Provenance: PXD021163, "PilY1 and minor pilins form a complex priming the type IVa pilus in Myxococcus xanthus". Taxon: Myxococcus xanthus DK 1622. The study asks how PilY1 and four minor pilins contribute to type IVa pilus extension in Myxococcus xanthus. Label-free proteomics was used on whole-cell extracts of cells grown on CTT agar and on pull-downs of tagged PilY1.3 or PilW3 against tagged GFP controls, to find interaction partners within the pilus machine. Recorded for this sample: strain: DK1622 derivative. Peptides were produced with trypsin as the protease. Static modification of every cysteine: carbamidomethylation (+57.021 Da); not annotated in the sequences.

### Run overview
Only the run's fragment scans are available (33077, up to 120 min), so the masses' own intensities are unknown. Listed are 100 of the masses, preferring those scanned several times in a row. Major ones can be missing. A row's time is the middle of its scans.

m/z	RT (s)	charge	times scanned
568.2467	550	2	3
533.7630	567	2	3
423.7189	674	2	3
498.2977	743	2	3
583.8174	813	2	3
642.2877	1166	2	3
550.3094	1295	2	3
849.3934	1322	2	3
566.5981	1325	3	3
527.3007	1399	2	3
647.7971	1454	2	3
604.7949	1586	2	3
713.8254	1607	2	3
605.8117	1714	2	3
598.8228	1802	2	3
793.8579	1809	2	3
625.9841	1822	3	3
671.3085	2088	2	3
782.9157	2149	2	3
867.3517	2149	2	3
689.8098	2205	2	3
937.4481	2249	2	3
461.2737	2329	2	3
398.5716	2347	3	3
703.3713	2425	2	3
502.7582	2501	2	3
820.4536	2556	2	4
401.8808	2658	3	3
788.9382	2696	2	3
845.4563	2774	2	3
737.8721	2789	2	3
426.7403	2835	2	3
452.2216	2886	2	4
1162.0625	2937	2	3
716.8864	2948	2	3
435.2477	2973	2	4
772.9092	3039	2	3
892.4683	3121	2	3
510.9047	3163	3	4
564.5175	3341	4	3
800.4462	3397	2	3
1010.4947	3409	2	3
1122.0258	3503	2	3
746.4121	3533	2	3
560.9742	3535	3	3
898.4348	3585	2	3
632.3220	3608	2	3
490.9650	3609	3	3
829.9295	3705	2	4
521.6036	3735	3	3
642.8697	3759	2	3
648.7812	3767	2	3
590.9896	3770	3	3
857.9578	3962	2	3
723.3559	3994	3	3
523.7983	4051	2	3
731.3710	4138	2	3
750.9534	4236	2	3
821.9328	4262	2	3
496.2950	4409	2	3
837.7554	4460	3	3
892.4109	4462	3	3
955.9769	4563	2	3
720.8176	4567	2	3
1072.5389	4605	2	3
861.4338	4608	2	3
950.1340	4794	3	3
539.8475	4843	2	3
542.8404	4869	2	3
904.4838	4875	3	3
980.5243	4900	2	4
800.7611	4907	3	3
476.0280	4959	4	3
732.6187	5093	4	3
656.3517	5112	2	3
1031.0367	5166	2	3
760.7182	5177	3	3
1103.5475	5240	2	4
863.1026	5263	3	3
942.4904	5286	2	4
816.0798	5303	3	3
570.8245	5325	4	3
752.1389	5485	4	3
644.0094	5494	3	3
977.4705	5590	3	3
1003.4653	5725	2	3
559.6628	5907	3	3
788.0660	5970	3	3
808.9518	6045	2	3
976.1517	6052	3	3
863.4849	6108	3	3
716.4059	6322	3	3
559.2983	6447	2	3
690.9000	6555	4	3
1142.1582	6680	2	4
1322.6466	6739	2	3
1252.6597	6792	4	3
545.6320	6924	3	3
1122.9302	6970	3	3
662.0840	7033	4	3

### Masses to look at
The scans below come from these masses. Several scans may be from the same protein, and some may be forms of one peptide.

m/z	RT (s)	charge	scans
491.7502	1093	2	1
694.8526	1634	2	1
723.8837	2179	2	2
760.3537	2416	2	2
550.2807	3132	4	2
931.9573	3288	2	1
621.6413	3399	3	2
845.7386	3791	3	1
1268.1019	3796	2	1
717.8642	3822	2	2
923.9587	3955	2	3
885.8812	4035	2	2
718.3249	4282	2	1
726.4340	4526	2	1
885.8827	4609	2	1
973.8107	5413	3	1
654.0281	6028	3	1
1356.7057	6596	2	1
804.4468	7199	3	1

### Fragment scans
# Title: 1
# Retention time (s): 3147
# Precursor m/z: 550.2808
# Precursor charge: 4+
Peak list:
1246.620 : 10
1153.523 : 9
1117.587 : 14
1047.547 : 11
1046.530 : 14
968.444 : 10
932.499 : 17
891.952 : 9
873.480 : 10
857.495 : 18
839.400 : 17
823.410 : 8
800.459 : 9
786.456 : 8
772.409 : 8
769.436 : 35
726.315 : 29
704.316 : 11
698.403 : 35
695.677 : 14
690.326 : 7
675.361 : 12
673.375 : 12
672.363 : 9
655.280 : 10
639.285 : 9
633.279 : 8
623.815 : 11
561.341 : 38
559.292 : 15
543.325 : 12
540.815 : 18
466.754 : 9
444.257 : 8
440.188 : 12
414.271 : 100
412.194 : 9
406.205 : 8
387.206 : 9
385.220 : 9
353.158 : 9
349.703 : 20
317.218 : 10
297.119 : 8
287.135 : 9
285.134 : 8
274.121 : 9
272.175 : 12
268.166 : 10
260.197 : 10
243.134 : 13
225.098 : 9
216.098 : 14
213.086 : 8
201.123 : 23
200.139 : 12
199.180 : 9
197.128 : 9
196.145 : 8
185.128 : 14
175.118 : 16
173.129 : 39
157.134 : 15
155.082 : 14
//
Matched peaks: 155.082 PG internal, 157.134 AL-28 internal, 173.129 a2, 185.128 AL internal, 201.123 b2, 216.098 SQ internal, 225.098 HS internal, 243.134 LE internal, 260.197 y2, 268.166 PGL internal, 285.134 HF internal, 287.135 SQA internal, 317.218 y3, 349.703 y6^2+, 353.158 SQH internal, 385.220 y7^2+, 414.271 y4, 440.188 SSQH internal, 466.754 y8^2+, 559.292 y10^2+, 561.341 y5, 623.815 y11^2+, 695.677 y19^3+, 698.403 y6, 769.436 y7, 839.400 b8, 891.952 y16^2+, 932.499 y8, 1117.587 y10, 1246.620 y11
Best candidate: LSSQHSQALEANYAHFPGLK
Match probability: 99%
Source protein: Pyruvate dehydrogenase complex, E1 component, pyruvate dehydrogenase, beta subunit (pdhB, Q1D8Y7)

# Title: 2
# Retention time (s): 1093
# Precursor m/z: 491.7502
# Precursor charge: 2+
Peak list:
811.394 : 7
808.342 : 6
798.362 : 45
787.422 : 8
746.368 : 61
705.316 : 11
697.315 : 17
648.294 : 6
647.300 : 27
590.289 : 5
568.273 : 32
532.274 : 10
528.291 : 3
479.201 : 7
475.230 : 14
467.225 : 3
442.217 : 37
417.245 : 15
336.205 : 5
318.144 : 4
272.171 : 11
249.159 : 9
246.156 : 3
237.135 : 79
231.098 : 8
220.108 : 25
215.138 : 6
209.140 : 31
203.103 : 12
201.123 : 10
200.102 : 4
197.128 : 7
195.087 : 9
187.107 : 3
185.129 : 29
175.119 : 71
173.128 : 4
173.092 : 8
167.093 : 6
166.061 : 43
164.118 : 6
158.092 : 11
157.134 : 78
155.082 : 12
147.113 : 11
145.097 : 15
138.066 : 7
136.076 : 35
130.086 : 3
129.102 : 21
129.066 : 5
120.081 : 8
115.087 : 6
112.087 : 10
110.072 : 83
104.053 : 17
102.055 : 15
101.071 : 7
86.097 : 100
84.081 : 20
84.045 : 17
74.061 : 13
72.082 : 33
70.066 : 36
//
Matched peaks: 72.082 imm(V), 84.045 imm(E-18), 86.097 imm(L/I), 102.055 imm(E), 110.072 imm(H), 112.087 imm(R-17), 158.092 y1-17, 175.119 y1, 209.140 a2, 237.135 b2, 336.205 b3, 417.245 y3, 442.217 y7^2+, 532.274 y4, 647.300 y5, 746.368 y6
Best candidate: VHVDDLER
Match probability: 99%
Source protein: Hydrolase, alpha/beta fold family (MXAN_3972, Q1D5C1)

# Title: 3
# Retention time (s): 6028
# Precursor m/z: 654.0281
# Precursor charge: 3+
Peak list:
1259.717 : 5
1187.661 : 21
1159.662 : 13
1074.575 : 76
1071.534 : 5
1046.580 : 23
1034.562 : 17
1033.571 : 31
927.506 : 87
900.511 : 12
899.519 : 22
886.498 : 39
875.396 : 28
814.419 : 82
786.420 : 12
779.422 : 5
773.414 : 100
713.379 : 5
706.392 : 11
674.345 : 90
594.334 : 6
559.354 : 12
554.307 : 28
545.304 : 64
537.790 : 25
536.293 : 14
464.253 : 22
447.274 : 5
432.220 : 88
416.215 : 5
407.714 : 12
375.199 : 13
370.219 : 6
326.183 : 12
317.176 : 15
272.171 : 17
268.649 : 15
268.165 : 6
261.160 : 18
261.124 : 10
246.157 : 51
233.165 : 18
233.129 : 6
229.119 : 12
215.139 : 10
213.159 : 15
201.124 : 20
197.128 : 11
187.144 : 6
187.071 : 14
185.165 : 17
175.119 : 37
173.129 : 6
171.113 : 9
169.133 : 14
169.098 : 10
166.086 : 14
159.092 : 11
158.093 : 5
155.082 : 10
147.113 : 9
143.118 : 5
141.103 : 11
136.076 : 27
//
Matched peaks: 136.076 imm(Y), 143.118 LG-28 internal, 158.093 y1-17, 171.113 LG internal, 175.119 y1, 185.165 LV-28 internal, 187.071 GE internal, 201.124 VE-28 internal, 213.159 LV internal, 229.119 VE internal, 233.129 PY-28 internal, 233.165 LF-28 internal, 246.157 y2, 261.124 PY internal, 261.160 LF internal, 268.649 b5-18^2+, 317.176 b6-18^2+, 326.183 b6^2+, 370.219 b3, 375.199 y3, 407.714 b7^2+, 432.220 y4, 464.253 b8^2+, 536.293 b5-18, 537.790 b9^2+, 545.304 y5, 554.307 b5, 594.334 b10^2+, 674.345 y6, 773.414 y7, 814.419 b7, 886.498 y8, 927.506 b8, 1033.571 y9, 1046.580 a9, 1074.575 b9, 1159.662 a10, 1187.661 b10
Best candidate: RVNPSPYLFLVELGEAR
Match probability: 99%
Source protein: Anthranilate synthase component I family protein (HNV28_24325, A0A7Y4MTB1)

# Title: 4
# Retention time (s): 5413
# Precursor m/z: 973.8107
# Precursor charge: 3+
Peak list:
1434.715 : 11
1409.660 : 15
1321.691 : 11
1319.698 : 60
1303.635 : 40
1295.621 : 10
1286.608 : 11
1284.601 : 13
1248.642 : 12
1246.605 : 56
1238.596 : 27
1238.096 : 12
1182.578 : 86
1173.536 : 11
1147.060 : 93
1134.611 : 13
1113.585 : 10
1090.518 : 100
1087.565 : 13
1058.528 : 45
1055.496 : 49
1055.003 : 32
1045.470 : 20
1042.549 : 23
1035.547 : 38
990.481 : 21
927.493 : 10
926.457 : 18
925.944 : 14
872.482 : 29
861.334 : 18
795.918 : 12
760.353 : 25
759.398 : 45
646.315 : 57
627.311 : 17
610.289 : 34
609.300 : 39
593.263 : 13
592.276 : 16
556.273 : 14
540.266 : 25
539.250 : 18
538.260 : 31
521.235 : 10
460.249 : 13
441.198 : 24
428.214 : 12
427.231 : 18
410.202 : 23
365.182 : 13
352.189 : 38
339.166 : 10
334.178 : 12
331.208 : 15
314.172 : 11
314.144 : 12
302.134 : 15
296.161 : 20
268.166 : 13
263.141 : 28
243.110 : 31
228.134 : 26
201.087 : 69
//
Matched peaks: 201.087 b2, 228.134 LN internal, 243.110 NQ internal, 263.141 VY internal, 296.161 b3-18, 314.144 NQA internal, 314.172 b3, 331.208 y3, 410.202 b4-18, 427.231 ALNQ internal, 428.214 b4, 460.249 y4, 538.260 b5-18, 539.250 b5-17, 556.273 b5, 609.300 b6-18, 610.289 b6-17, 627.311 b6, 646.315 y6, 759.398 y7, 795.918 y14^2+, 872.482 y8, 925.944 y16^2+, 990.481 y17^2+, 1035.547 y9, 1055.003 y18^2+, 1055.496 y18^2+ M+1, 1090.518 y19^2+, 1134.611 y10, 1147.060 y20^2+, 1182.578 y21^2+, 1238.096 y22-17^2+, 1238.596 y22-17^2+ M+1, 1246.605 y22^2+, 1248.642 y11, 1286.608 b23-17^2+, 1303.635 y23^2+, 1319.698 y12, 1434.715 y13
Best candidate: EALNQALAEEMERDANVYLIGEEVGR
Match probability: 99%
Source protein: Pyruvate dehydrogenase complex, E1 component, pyruvate dehydrogenase, beta subunit (pdhB, Q1D8Y7)

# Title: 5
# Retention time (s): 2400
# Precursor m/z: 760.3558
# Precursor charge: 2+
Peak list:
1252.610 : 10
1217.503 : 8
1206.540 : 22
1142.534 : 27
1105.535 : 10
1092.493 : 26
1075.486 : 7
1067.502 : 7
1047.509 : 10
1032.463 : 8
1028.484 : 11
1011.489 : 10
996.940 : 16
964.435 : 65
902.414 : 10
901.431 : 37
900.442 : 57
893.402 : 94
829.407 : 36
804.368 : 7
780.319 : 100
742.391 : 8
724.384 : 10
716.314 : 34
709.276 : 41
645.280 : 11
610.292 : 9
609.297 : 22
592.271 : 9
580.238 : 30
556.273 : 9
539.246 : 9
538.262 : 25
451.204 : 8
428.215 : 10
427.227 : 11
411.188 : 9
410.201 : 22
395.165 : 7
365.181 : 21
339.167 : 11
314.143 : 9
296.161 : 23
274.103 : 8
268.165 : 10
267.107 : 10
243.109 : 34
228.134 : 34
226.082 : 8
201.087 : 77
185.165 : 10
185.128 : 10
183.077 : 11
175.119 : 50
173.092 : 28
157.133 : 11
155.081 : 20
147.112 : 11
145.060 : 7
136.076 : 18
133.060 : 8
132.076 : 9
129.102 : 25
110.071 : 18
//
Relative to scan 4, the neutral mass is about 1399.71 Da lighter. The peaks in common include scan 4's b2, b4 and b5.
Matched peaks: 157.133 AL-28 internal, 173.092 a2, 175.119 y1, 183.077 b2-18, 185.128 AL internal, 201.087 b2, 228.134 LN internal, 243.109 NQ internal, 296.161 b3-18, 410.201 b4-18, 411.188 b4-17, 427.227 ALNQ internal, 428.215 b4, 538.262 b5-18, 539.246 b5-17, 556.273 b5, 580.238 y4, 609.297 b6-18, 610.292 b6-17, 645.280 y5-64, 709.276 y5, 780.319 y6, 829.407 y7-64, 893.402 y7, 900.442 y8-64, 964.435 y8, 1075.486 y9-17, 1092.493 y9, 1206.540 y10
Best candidate: EALNQALAEEM[Oxidation]ER
Match probability: 99%
Source protein: Pyruvate dehydrogenase complex, E1 component, pyruvate dehydrogenase, beta subunit (pdhB, Q1D8Y7)

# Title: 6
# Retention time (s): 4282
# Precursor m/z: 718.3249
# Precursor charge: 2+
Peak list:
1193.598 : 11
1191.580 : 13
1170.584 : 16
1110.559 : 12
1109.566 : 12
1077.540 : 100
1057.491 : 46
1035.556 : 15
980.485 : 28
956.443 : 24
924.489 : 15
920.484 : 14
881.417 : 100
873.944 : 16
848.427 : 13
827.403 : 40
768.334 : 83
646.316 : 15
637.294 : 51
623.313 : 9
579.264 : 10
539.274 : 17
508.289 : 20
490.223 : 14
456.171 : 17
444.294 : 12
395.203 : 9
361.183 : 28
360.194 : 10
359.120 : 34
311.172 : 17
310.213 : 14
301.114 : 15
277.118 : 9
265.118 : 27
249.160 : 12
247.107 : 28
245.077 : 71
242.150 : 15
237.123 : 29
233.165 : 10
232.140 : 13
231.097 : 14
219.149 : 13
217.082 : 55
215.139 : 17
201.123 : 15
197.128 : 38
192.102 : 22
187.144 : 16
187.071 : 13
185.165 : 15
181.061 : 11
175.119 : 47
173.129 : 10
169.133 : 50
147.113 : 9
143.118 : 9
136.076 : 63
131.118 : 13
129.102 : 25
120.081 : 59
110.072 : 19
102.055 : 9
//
Matched peaks: 102.055 imm(E), 120.081 imm(F), 169.133 PV-28 internal, 175.119 y1, 187.071 EG internal, 197.128 PV internal, 217.082 a2, 245.077 b2, 277.118 FE internal, 310.213 PVL internal, 311.172 NPV internal, 359.120 b3, 361.183 y3, 456.171 b4, 490.223 y4, 539.274 y9^2+, 637.294 y5, 768.334 y6, 881.417 y7, 980.485 y8, 1077.540 y9, 1191.580 y10
Best candidate: DENPVLMFEGER
Match probability: 45%
Close rivals: DENPVIMFEGER 45%
The sequence fits with Ile and with Leu.
Source protein: Pyruvate dehydrogenase complex, E1 component, pyruvate dehydrogenase, beta subunit (pdhB, Q1D8Y7)
Likely interfering peptide: YTITEGFDIYGR/2 at m/z 717.85, with 232.140 y2, 265.118 b2, 395.203 y3, 508.289 y4, 623.313 y5, 827.403 y7, 956.443 y8, 1057.491 y9, 1170.584 y10

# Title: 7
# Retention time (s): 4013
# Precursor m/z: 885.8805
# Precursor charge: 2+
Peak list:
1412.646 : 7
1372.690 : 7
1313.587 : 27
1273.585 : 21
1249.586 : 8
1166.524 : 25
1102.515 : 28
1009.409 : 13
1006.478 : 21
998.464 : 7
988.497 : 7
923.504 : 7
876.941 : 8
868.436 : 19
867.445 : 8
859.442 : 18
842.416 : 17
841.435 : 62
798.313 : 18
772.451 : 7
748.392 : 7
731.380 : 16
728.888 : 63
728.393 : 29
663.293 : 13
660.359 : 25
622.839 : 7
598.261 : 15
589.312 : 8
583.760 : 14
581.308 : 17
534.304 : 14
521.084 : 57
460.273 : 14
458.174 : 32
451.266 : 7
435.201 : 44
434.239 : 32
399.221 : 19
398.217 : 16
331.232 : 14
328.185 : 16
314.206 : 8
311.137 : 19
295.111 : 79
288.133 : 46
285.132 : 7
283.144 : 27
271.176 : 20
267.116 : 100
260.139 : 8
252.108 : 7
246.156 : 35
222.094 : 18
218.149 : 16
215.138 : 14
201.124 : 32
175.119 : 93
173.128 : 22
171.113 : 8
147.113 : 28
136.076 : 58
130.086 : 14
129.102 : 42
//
Matched peaks: 129.102 y1-18, 130.086 y1-17, 136.076 imm(Y), 147.113 y1, 201.124 y2-17, 218.149 y2, 267.116 a2, 283.144 YF-28 internal, 295.111 b2, 311.137 YF internal, 314.206 y3-17, 331.232 y3, 458.174 b3, 460.273 y4, 583.760 y10^2+, 589.312 y5, 660.359 y6, 731.380 y7, 841.435 y8-18, 842.416 y8-17, 859.442 y8, 1006.478 y9, 1102.515 y10-64, 1166.524 y10, 1249.586 y11-64, 1313.587 y11, 1412.646 y12-64
Best candidate: MYYFCM[Oxidation]QAAEELAK
Match probability: 99%
Source protein: Pyruvate dehydrogenase complex, E1 component, pyruvate dehydrogenase, beta subunit (pdhB, Q1D8Y7)

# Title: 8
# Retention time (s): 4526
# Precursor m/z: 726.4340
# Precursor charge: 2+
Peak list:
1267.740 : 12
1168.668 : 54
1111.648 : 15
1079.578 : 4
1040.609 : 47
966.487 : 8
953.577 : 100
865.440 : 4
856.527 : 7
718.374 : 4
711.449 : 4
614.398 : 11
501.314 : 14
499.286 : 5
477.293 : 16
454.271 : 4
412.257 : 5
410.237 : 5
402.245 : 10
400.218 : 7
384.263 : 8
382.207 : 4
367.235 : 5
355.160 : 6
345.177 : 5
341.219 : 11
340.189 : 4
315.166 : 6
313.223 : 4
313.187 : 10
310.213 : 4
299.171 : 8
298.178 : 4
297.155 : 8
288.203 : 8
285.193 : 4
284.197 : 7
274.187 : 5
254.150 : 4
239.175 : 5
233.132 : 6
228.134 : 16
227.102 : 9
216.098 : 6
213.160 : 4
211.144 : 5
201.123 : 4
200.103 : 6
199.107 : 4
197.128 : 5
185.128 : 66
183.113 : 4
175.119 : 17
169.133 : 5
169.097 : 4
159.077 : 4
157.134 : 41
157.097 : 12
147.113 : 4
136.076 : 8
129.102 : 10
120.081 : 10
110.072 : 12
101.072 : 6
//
Matched peaks: 101.072 imm(Q), 129.102 VG-28 internal, 157.097 VG internal, 157.134 a2, 159.077 AS internal, 175.119 y1, 185.128 b2, 199.107 PE-28 internal, 213.160 LV internal, 216.098 GAS internal, 227.102 PE internal, 228.134 VQ internal, 274.187 y2, 284.197 b3, 313.223 a4, 315.166 VGAS internal, 340.189 PEL internal, 341.219 b4, 384.263 a5, 402.245 y3, 412.257 b5, 477.293 y8^2+, 499.286 b6, 501.314 y4, 614.398 y5, 856.527 y7, 953.577 y8, 1040.609 y9, 1111.648 y10, 1168.668 y11, 1267.740 y12
Best candidate: ALVGASPELLVQVR
Match probability: 99%
Source protein: Anthranilate synthase component I family protein (HNV28_24325, A0A7Y4MTB1)

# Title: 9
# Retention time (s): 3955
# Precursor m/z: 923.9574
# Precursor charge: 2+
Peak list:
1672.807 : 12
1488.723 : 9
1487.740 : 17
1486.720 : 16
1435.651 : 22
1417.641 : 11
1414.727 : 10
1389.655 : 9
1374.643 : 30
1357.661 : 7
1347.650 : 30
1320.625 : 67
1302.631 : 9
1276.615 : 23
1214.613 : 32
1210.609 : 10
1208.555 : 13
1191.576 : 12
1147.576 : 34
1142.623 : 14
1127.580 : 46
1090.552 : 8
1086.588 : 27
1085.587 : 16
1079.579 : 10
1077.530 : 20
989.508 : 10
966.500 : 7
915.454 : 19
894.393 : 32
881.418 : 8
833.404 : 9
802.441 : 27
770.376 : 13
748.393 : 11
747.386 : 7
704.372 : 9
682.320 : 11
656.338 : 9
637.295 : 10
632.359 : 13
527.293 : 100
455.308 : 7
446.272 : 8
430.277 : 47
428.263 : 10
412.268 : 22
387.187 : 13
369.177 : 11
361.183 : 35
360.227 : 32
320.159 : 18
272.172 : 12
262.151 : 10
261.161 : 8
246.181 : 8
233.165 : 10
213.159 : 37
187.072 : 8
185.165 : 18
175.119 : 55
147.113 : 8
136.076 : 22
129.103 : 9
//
Matched peaks: 175.119 y1, 361.183 y3, 412.268 b4, 527.293 b5, 637.295 y5, 656.338 b6, 770.376 b7, 881.418 y7, 915.454 precursor-17^2+, 966.500 b9, 1077.530 y9, 1079.579 b10, 1191.576 y10, 1210.609 b11, 1302.631 y11-18, 1320.625 y11, 1417.641 y12-18, 1435.651 y12, 1486.720 b13, 1672.807 b15
Best candidate: AAIRDENPVLMFEGER
Match probability: 50%
Close rivals: AAIRDENPVIMFEGER 50%
The sequence fits with Ile and with Leu.
Source protein: Pyruvate dehydrogenase complex, E1 component, pyruvate dehydrogenase, beta subunit (pdhB, Q1D8Y7)
Likely interfering peptide: IGDTLAEGTGVEFEGVPR/2 at m/z 923.96, with 272.172 y2, 387.187 b4, 428.263 y4, 704.372 y6, 989.508 y9, 1090.552 y10, 1147.576 y11, 1276.615 y12, 1347.650 y13

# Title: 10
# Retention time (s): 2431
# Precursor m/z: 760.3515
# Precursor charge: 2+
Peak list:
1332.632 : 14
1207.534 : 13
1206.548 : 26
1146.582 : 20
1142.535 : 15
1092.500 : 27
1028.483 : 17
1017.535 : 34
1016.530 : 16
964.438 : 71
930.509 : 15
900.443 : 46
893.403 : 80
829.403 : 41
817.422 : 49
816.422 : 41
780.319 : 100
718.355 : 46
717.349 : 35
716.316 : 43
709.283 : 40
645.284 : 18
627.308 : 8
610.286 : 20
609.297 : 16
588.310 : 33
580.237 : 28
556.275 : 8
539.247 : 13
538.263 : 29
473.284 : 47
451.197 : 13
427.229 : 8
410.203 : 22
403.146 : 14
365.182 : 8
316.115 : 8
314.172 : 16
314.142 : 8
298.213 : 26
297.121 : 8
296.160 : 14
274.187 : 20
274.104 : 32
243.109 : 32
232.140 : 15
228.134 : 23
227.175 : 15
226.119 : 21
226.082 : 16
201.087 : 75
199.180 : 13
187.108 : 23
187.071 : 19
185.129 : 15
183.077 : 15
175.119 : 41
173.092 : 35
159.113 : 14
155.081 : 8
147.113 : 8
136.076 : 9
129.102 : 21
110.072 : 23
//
The same precursor as scan 5. Shared peaks include scan 5's y1, y4, y5, y6, y7, y8, y9 and y10.
Matched peaks: 173.092 a2, 175.119 y1, 183.077 b2-18, 185.129 AL internal, 201.087 b2, 228.134 LN internal, 243.109 NQ internal, 296.160 b3-18, 314.172 b3, 410.203 b4-18, 427.229 ALNQ internal, 451.197 y3, 538.263 b5-18, 539.247 b5-17, 556.275 b5, 580.237 y4, 609.297 b6-18, 610.286 b6-17, 627.308 b6, 645.284 y5-64, 709.283 y5, 716.316 y6-64, 780.319 y6, 829.403 y7-64, 893.403 y7, 900.443 y8-64, 964.438 y8, 1092.500 y9, 1206.548 y10
Best candidate: EALNQALAEEM[Oxidation]ER
Match probability: 90%
Source protein: Pyruvate dehydrogenase complex, E1 component, pyruvate dehydrogenase, beta subunit (pdhB, Q1D8Y7)

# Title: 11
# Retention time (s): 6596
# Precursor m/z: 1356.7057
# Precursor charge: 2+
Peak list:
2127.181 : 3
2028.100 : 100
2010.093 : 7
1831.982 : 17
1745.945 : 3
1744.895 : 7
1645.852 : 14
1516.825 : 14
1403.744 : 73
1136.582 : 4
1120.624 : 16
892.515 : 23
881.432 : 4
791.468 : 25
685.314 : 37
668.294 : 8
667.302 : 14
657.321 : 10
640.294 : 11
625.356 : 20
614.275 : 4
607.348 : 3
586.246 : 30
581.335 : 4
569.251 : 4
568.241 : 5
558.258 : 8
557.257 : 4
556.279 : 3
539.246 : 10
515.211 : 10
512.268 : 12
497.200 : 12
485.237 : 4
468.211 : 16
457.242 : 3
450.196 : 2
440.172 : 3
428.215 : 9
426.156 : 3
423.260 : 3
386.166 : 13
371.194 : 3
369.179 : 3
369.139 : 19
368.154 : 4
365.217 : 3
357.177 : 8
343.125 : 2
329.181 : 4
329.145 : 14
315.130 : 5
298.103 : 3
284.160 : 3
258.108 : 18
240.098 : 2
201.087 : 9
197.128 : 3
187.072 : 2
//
Matched peaks: 187.072 GE internal, 197.128 VP internal, 201.087 b2, 240.098 EQ-18 internal, 258.108 EQ internal, 284.160 PVS internal, 315.130 EQG internal, 329.145 b3, 357.177 GEAV internal, 368.154 b4-18, 369.139 b4-17, 386.166 b4, 423.260 y3, 497.200 b5-18, 512.268 PVSVE internal, 515.211 b5, 568.241 b6-18, 581.335 y5, 586.246 b6, 625.356 PVSVEL internal, 657.321 a7, 667.302 b7-18, 668.294 b7-17, 685.314 b7, 791.468 y7, 881.432 b9, 892.515 y8, 1120.624 y10, 1403.744 y13, 1516.825 y14, 1645.852 y15, 1831.982 y17, 2010.093 y19-18, 2028.100 y19, 2127.181 y20
Best candidate: AEQGEAVPVSVELPADLDTPLSAYLK
Match probability: 99%
Source protein: Anthranilate synthase component I family protein (HNV28_24325, A0A7Y4MTB1)

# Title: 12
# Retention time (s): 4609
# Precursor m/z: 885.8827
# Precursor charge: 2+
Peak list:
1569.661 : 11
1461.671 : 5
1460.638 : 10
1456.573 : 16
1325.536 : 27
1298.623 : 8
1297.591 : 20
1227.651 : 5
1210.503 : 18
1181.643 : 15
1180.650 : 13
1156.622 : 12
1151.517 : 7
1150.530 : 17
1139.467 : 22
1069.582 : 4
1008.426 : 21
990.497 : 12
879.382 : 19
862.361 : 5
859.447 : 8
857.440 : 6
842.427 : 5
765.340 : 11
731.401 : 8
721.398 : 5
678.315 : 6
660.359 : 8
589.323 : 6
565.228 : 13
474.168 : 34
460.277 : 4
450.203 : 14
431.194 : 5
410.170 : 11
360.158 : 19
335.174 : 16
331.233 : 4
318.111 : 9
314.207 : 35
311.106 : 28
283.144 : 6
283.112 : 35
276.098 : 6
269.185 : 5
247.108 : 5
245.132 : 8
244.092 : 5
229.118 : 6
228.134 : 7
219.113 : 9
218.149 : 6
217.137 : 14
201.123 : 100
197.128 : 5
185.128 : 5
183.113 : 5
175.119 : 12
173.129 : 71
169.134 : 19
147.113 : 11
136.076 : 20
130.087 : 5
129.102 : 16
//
The same precursor as scan 7, but 10 min later. A modification may sit on another residue here, which would move the fragments between the two sites. Recurring here: that scan's y1, y2, y3, y4, y5, y6 and y8.
Matched peaks: 129.102 y1-18, 130.087 y1-17, 136.076 imm(Y), 147.113 y1, 185.128 LA internal, 201.123 y2-17, 218.149 y2, 247.108 b2-64, 283.112 a2, 311.106 b2, 314.207 y3-17, 331.233 y3, 410.170 b3-64, 460.277 y4, 474.168 b3, 589.323 y5, 660.359 y6, 731.401 y7, 842.427 y8-17, 859.447 y8, 990.497 y9, 1150.530 y10, 1297.591 y11, 1460.638 y12
Best candidate: M[Oxidation]YYFCMQAAEELAK
Match probability: 99%
Source protein: Pyruvate dehydrogenase complex, E1 component, pyruvate dehydrogenase, beta subunit (pdhB, Q1D8Y7)

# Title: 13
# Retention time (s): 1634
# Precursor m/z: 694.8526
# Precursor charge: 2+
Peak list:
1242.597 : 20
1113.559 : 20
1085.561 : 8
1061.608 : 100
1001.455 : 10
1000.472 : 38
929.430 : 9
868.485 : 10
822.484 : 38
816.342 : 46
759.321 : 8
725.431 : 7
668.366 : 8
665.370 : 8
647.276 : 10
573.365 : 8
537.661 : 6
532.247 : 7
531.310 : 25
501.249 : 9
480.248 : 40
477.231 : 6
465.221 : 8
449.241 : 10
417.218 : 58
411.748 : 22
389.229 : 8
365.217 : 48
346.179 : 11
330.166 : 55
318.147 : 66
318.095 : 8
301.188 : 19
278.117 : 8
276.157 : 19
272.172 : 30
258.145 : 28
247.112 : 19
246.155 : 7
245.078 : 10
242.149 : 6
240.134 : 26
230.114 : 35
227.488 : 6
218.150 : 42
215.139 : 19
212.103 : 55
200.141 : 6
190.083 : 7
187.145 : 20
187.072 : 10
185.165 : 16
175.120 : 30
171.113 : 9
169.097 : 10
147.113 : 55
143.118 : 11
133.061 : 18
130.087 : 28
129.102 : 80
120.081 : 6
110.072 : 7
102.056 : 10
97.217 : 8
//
Matched peaks: 102.056 imm(E), 129.102 y1-18, 130.087 y1-17, 147.113 y1, 258.145 y2-18, 276.157 y2, 465.221 b9^2+, 501.249 b5, 573.365 y5, 816.342 b8, 929.430 b9, 1000.472 b10, 1085.561 a11, 1113.559 b11, 1242.597 b12
Best candidate: RGASEAEDLALEK
Match probability: 99%
Source protein: Anthranilate synthase component I family protein (HNV28_24325, A0A7Y4MTB1)

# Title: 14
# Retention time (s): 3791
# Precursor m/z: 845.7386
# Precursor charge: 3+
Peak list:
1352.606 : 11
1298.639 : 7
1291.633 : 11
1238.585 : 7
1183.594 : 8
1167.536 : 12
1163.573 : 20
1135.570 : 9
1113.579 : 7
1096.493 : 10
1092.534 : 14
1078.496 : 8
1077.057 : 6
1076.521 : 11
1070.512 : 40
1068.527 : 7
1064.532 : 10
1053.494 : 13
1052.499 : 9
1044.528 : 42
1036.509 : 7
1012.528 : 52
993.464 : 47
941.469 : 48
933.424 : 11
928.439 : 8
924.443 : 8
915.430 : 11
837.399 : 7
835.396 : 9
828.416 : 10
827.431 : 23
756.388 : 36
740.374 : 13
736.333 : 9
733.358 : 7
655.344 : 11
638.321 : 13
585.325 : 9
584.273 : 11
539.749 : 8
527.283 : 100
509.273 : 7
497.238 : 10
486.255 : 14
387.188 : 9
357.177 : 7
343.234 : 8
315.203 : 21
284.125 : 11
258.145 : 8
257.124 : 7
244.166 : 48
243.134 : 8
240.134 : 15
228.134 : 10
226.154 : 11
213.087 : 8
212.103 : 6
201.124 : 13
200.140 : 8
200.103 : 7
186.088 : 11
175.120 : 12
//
Matched peaks: 186.088 AN internal, 200.140 NL-28 internal, 201.124 b2, 213.087 PD internal, 226.154 y2-18, 228.134 NL internal, 240.134 b3-18, 243.134 LE internal, 244.166 y2, 257.124 AAN internal, 258.145 b3, 284.125 PDA internal, 315.203 y3, 357.177 NLE internal, 387.188 TGLD internal, 486.255 b5, 509.273 y5-18, 527.283 y5, 585.325 b6, 638.321 y6-17, 655.344 y6, 756.388 y7, 827.431 y8, 915.430 b9-18, 924.443 y9-17, 941.469 y9, 1052.499 y10-18, 1053.494 y10-17, 1070.512 y10, 1078.496 b10-18, 1096.493 b10, 1167.536 b11, 1183.594 y11, 1238.585 b12, 1352.606 b13
Best candidate: VTGLDVNM[Oxidation]SYAANLENATQPDAPK
Match probability: 99%
Source protein: Pyruvate dehydrogenase complex, E1 component, pyruvate dehydrogenase, beta subunit (pdhB, Q1D8Y7)

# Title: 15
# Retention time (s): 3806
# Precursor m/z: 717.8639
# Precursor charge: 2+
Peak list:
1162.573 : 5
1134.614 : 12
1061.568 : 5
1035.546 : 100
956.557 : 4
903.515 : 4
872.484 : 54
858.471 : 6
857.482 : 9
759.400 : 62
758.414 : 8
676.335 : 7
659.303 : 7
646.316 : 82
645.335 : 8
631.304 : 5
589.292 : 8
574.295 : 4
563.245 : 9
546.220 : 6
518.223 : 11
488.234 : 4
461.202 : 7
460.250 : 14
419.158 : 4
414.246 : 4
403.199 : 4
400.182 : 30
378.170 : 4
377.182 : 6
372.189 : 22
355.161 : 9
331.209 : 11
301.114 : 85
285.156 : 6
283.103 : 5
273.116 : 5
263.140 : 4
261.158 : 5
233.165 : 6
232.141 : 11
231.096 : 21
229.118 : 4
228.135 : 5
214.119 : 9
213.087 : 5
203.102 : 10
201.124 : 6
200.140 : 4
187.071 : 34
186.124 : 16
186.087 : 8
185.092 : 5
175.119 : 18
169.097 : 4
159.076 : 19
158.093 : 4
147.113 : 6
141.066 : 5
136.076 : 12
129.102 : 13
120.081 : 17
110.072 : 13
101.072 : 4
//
Compared with scan 4, the neutral mass is about 1484.70 Da lighter. Shared peaks include that scan's y3, y4, y6, y7, y8, y9 and y10.
Matched peaks: 136.076 imm(Y), 158.093 y1-17, 159.076 a2, 175.119 y1, 186.087 AN internal, 186.124 NV-28 internal, 187.071 b2, 201.124 EV-28 internal, 214.119 NV internal, 229.118 EV internal, 232.141 y2, 263.140 VY internal, 273.116 a3, 283.103 b3-18, 285.156 ANV internal, 301.114 b3, 331.209 y3, 372.189 a4, 377.182 NVY internal, 400.182 b4, 460.250 y4, 546.220 b5-17, 563.245 b5, 589.292 y5, 646.316 y6, 659.303 b6-17, 676.335 b6, 759.400 y7, 872.484 y8, 1035.546 y9, 1134.614 y10
Best candidate: DANVYLIGEEVGR
Match probability: 99%
Source protein: Pyruvate dehydrogenase complex, E1 component, pyruvate dehydrogenase, beta subunit (pdhB, Q1D8Y7)

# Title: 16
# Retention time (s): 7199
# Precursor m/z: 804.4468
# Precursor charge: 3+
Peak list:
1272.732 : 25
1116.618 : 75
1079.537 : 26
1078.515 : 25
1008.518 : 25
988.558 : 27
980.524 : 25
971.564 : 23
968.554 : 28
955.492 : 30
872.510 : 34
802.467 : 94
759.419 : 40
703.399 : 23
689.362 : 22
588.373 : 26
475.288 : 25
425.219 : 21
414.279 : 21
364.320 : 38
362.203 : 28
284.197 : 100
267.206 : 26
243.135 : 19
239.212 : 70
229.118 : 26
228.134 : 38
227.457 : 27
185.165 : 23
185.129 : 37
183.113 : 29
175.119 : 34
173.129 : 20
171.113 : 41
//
Matched peaks: 171.113 b2, 185.129 AL internal, 228.134 AGV internal, 229.118 VE internal, 284.197 b3, 362.203 y3, 475.288 y4, 588.373 y5, 703.399 y6, 802.467 y7, 955.492 b9, 988.558 y9, 1116.618 y11, 1272.732 y13
Best candidate: AVIVEEGWALAGVGASVVDIIQSK
Match probability: 90%
Source protein: Pyruvate dehydrogenase complex, E1 component, pyruvate dehydrogenase, beta subunit (pdhB, Q1D8Y7)

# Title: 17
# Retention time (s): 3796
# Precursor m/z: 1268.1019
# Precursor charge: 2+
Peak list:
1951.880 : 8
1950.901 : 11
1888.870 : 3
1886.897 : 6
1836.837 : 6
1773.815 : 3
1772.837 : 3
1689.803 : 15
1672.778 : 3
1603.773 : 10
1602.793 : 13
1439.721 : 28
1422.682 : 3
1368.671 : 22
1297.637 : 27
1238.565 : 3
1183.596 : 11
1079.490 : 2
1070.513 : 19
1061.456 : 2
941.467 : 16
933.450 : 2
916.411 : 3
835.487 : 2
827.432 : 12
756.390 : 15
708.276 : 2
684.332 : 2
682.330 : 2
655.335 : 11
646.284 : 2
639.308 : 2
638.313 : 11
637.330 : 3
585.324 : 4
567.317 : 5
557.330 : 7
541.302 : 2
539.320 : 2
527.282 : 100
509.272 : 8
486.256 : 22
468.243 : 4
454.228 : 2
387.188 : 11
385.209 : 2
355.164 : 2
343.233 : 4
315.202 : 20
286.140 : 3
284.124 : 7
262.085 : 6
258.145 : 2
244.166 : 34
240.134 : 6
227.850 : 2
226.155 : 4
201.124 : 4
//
The same neutral mass as scan 14, in a different charge state and at about the same time. Shared peaks include scan 14's y3, y5, y6, y7, y8, y9, y10 and y11.
Matched peaks: 201.124 b2, 226.155 y2-18, 240.134 b3-18, 244.166 y2, 258.145 b3, 262.085 NM[Oxidation] internal, 284.124 PDA internal, 286.140 GLD internal, 315.202 y3, 385.209 GLDV internal, 387.188 TGLD internal, 468.243 b5-18, 486.256 b5, 509.272 y5-18, 527.282 y5, 557.330 a6, 567.317 b6-18, 585.324 b6, 637.330 y6-18, 638.313 y6-17, 655.335 y6, 756.390 y7, 827.432 y8, 916.411 b9-17, 941.467 y9, 1070.513 y10, 1183.596 y11, 1238.565 b12, 1297.637 y12, 1368.671 y13, 1422.682 y14-17, 1439.721 y14, 1602.793 y15, 1672.778 y16-17, 1689.803 y16, 1772.837 y17-64, 1836.837 y17, 1886.897 y18-64, 1950.901 y18
Best candidate: VTGLDVNM[Oxidation]SYAANLENATQPDAPK
Match probability: 99%
Source protein: Pyruvate dehydrogenase complex, E1 component, pyruvate dehydrogenase, beta subunit (pdhB, Q1D8Y7)

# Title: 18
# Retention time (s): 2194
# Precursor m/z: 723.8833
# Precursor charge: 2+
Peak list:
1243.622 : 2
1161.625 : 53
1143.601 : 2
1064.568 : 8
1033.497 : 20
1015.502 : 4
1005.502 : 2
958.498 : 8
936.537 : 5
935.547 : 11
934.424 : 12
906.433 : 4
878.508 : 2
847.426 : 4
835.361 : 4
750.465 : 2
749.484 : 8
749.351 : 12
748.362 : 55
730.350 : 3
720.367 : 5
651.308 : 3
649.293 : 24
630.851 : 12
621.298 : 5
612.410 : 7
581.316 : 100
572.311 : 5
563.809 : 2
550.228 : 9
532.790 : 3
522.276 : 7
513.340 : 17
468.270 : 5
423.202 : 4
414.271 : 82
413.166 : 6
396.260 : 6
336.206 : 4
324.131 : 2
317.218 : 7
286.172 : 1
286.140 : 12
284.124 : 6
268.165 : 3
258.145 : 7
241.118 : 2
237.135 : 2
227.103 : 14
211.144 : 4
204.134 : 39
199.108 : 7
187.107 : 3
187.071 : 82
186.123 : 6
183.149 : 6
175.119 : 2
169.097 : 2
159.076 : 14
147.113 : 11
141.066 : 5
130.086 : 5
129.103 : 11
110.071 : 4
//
Matched peaks: 110.071 imm(H), 129.103 y1-18, 130.086 y1-17, 147.113 y1, 159.076 a2, 183.149 PL-28 internal, 186.123 y2-18, 187.071 b2, 187.107 y2-17, 199.108 PE-28 internal, 204.134 y2, 211.144 PL internal, 227.103 PE internal, 237.135 HV internal, 258.145 a3, 268.165 PLG internal, 284.124 PEG internal, 286.140 b3, 317.218 y3, 324.131 GEH internal, 336.206 HVV internal, 396.260 y4-18, 413.166 PEGE internal, 414.271 y4, 468.270 y9^2+, 513.340 y5, 532.790 y10^2+, 550.228 PEGEH internal, 572.311 y11-18^2+, 581.316 y11^2+, 612.410 y6, 630.851 y12^2+, 649.293 PEGEHV internal, 835.361 b8, 878.508 y8, 906.433 a9, 934.424 b9, 1005.502 a10, 1033.497 b10, 1064.568 y10, 1161.625 y11, 1243.622 b12
Best candidate: GEVPEGEHVVPLGK
Match probability: 99%
Source protein: Pyruvate dehydrogenase complex, E1 component, pyruvate dehydrogenase, beta subunit (pdhB, Q1D8Y7)

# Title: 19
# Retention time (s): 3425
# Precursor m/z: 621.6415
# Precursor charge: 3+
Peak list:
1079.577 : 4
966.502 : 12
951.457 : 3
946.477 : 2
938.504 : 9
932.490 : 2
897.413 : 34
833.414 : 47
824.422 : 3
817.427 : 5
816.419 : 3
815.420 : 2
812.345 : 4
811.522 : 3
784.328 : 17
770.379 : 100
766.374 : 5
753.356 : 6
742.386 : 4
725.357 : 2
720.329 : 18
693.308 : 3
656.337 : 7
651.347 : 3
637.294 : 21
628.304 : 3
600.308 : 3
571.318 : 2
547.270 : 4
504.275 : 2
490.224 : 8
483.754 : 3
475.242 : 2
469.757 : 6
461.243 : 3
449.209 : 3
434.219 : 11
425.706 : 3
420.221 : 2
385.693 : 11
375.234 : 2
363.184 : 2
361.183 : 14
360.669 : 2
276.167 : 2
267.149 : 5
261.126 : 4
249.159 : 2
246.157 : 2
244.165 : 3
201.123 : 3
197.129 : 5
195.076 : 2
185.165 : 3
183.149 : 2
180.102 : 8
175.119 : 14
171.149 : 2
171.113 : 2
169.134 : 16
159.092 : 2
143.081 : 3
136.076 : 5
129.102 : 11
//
Matched peaks: 143.081 b2, 169.134 PV-28 internal, 175.119 y1, 197.129 PV internal, 261.126 LM[Oxidation] internal, 361.183 y3, 385.693 b7^2+, 425.706 b8-17^2+, 434.219 b8^2+, 449.209 y7^2+, 475.242 b9-17^2+, 483.754 b9^2+, 490.224 y4, 547.270 y9^2+, 600.308 precursor-64^3+, 637.294 y5, 656.337 b6, 720.329 y6-64, 742.386 a7, 753.356 b7-17, 770.379 b7, 784.328 y6, 833.414 y7-64, 897.413 y7, 938.504 a9, 966.502 b9, 1079.577 b10
Best candidate: AAIRDENPVLM[Oxidation]FEGER
Match probability: 50%
Close rivals: AAIRDENPVIM[Oxidation]FEGER 50%
The sequence fits with Ile and with Leu.
Source protein: Pyruvate dehydrogenase complex, E1 component, pyruvate dehydrogenase, beta subunit (pdhB, Q1D8Y7)

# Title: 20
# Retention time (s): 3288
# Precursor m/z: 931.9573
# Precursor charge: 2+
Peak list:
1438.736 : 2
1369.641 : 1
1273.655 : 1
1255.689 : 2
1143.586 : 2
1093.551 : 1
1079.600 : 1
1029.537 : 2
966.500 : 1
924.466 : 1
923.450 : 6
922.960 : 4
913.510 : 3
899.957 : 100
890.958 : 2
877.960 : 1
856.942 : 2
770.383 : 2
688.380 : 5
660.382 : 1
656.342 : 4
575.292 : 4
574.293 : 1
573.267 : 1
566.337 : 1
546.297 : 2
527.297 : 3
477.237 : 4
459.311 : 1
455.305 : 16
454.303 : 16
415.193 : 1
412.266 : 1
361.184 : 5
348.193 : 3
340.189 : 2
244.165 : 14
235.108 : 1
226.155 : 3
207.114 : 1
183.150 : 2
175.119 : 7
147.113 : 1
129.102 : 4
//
Matched peaks: 175.119 y1, 361.184 y3, 412.266 b4, 527.297 b5, 656.342 b6, 770.383 b7, 899.957 precursor-64^2+, 922.960 precursor-18^2+, 923.450 precursor-17^2+, 966.500 b9, 1029.537 y9-64, 1079.600 b10, 1093.551 y9, 1143.586 y10-64, 1438.736 b13-64
Best candidate: AAIRDENPVLM[Oxidation]FEGER
Match probability: 45%
Close rivals: AAIRDENPVIM[Oxidation]FEGER 45%
The sequence fits with Ile and with Leu.
Source protein: Pyruvate dehydrogenase complex, E1 component, pyruvate dehydrogenase, beta subunit (pdhB, Q1D8Y7)

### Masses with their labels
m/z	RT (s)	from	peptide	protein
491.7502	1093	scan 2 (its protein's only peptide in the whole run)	VHVDDLER	Hydrolase, alpha/beta fold family (Q1D5C1) (rests on one peptide)
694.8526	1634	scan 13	RGASEAEDLALEK	Anthranilate synthase component I family protein (A0A7Y4MTB1)
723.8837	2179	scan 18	GEVPEGEHVVPLGK	pdhB
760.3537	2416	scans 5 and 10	EALNQALAEEM[Oxidation]ER	pdhB
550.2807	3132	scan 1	LSSQHSQALEANYAHFPGLK	pdhB
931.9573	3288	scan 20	AAIRDENPVLM[Oxidation]FEGER (I or L uncertain)	pdhB
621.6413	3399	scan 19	AAIRDENPVLM[Oxidation]FEGER (I or L uncertain)	pdhB
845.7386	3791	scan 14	VTGLDVNM[Oxidation]SYAANLENATQPDAPK	pdhB
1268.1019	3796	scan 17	VTGLDVNM[Oxidation]SYAANLENATQPDAPK	pdhB
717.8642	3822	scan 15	DANVYLIGEEVGR	pdhB
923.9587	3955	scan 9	AAIRDENPVLMFEGER (I or L uncertain)	pdhB
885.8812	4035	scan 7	MYYFCM[Oxidation]QAAEELAK	pdhB
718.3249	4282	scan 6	DENPVLMFEGER (I or L uncertain)	pdhB
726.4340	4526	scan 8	ALVGASPELLVQVR	Anthranilate synthase component I family protein (A0A7Y4MTB1)
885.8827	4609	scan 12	M[Oxidation]YYFCMQAAEELAK	pdhB
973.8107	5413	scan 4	EALNQALAEEMERDANVYLIGEEVGR	pdhB
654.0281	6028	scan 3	RVNPSPYLFLVELGEAR	Anthranilate synthase component I family protein (A0A7Y4MTB1)
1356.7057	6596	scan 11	AEQGEAVPVSVELPADLDTPLSAYLK	Anthranilate synthase component I family protein (A0A7Y4MTB1)
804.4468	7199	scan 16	AVIVEEGWALAGVGASVVDIIQSK	pdhB

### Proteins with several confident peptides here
- Scans 1, 4, 5, 6, 7, 9, 10, 12, 14, 15, 16, 17, 18, 19 and 20: 10 peptides of Pyruvate dehydrogenase complex, E1 component, pyruvate dehydrogenase, beta subunit (pdhB, Q1D8Y7). These scans cover residues 8-33, 125-144, 160-175, 181-194, 212-225, 256-279 and 291-314 of its 328 residues.
- Scans 3, 8, 11 and 13: 4 peptides of Anthranilate synthase component I family protein (HNV28_24325, A0A7Y4MTB1). These scans cover residues 14-39, 271-301 and 316-328 of its 497 residues.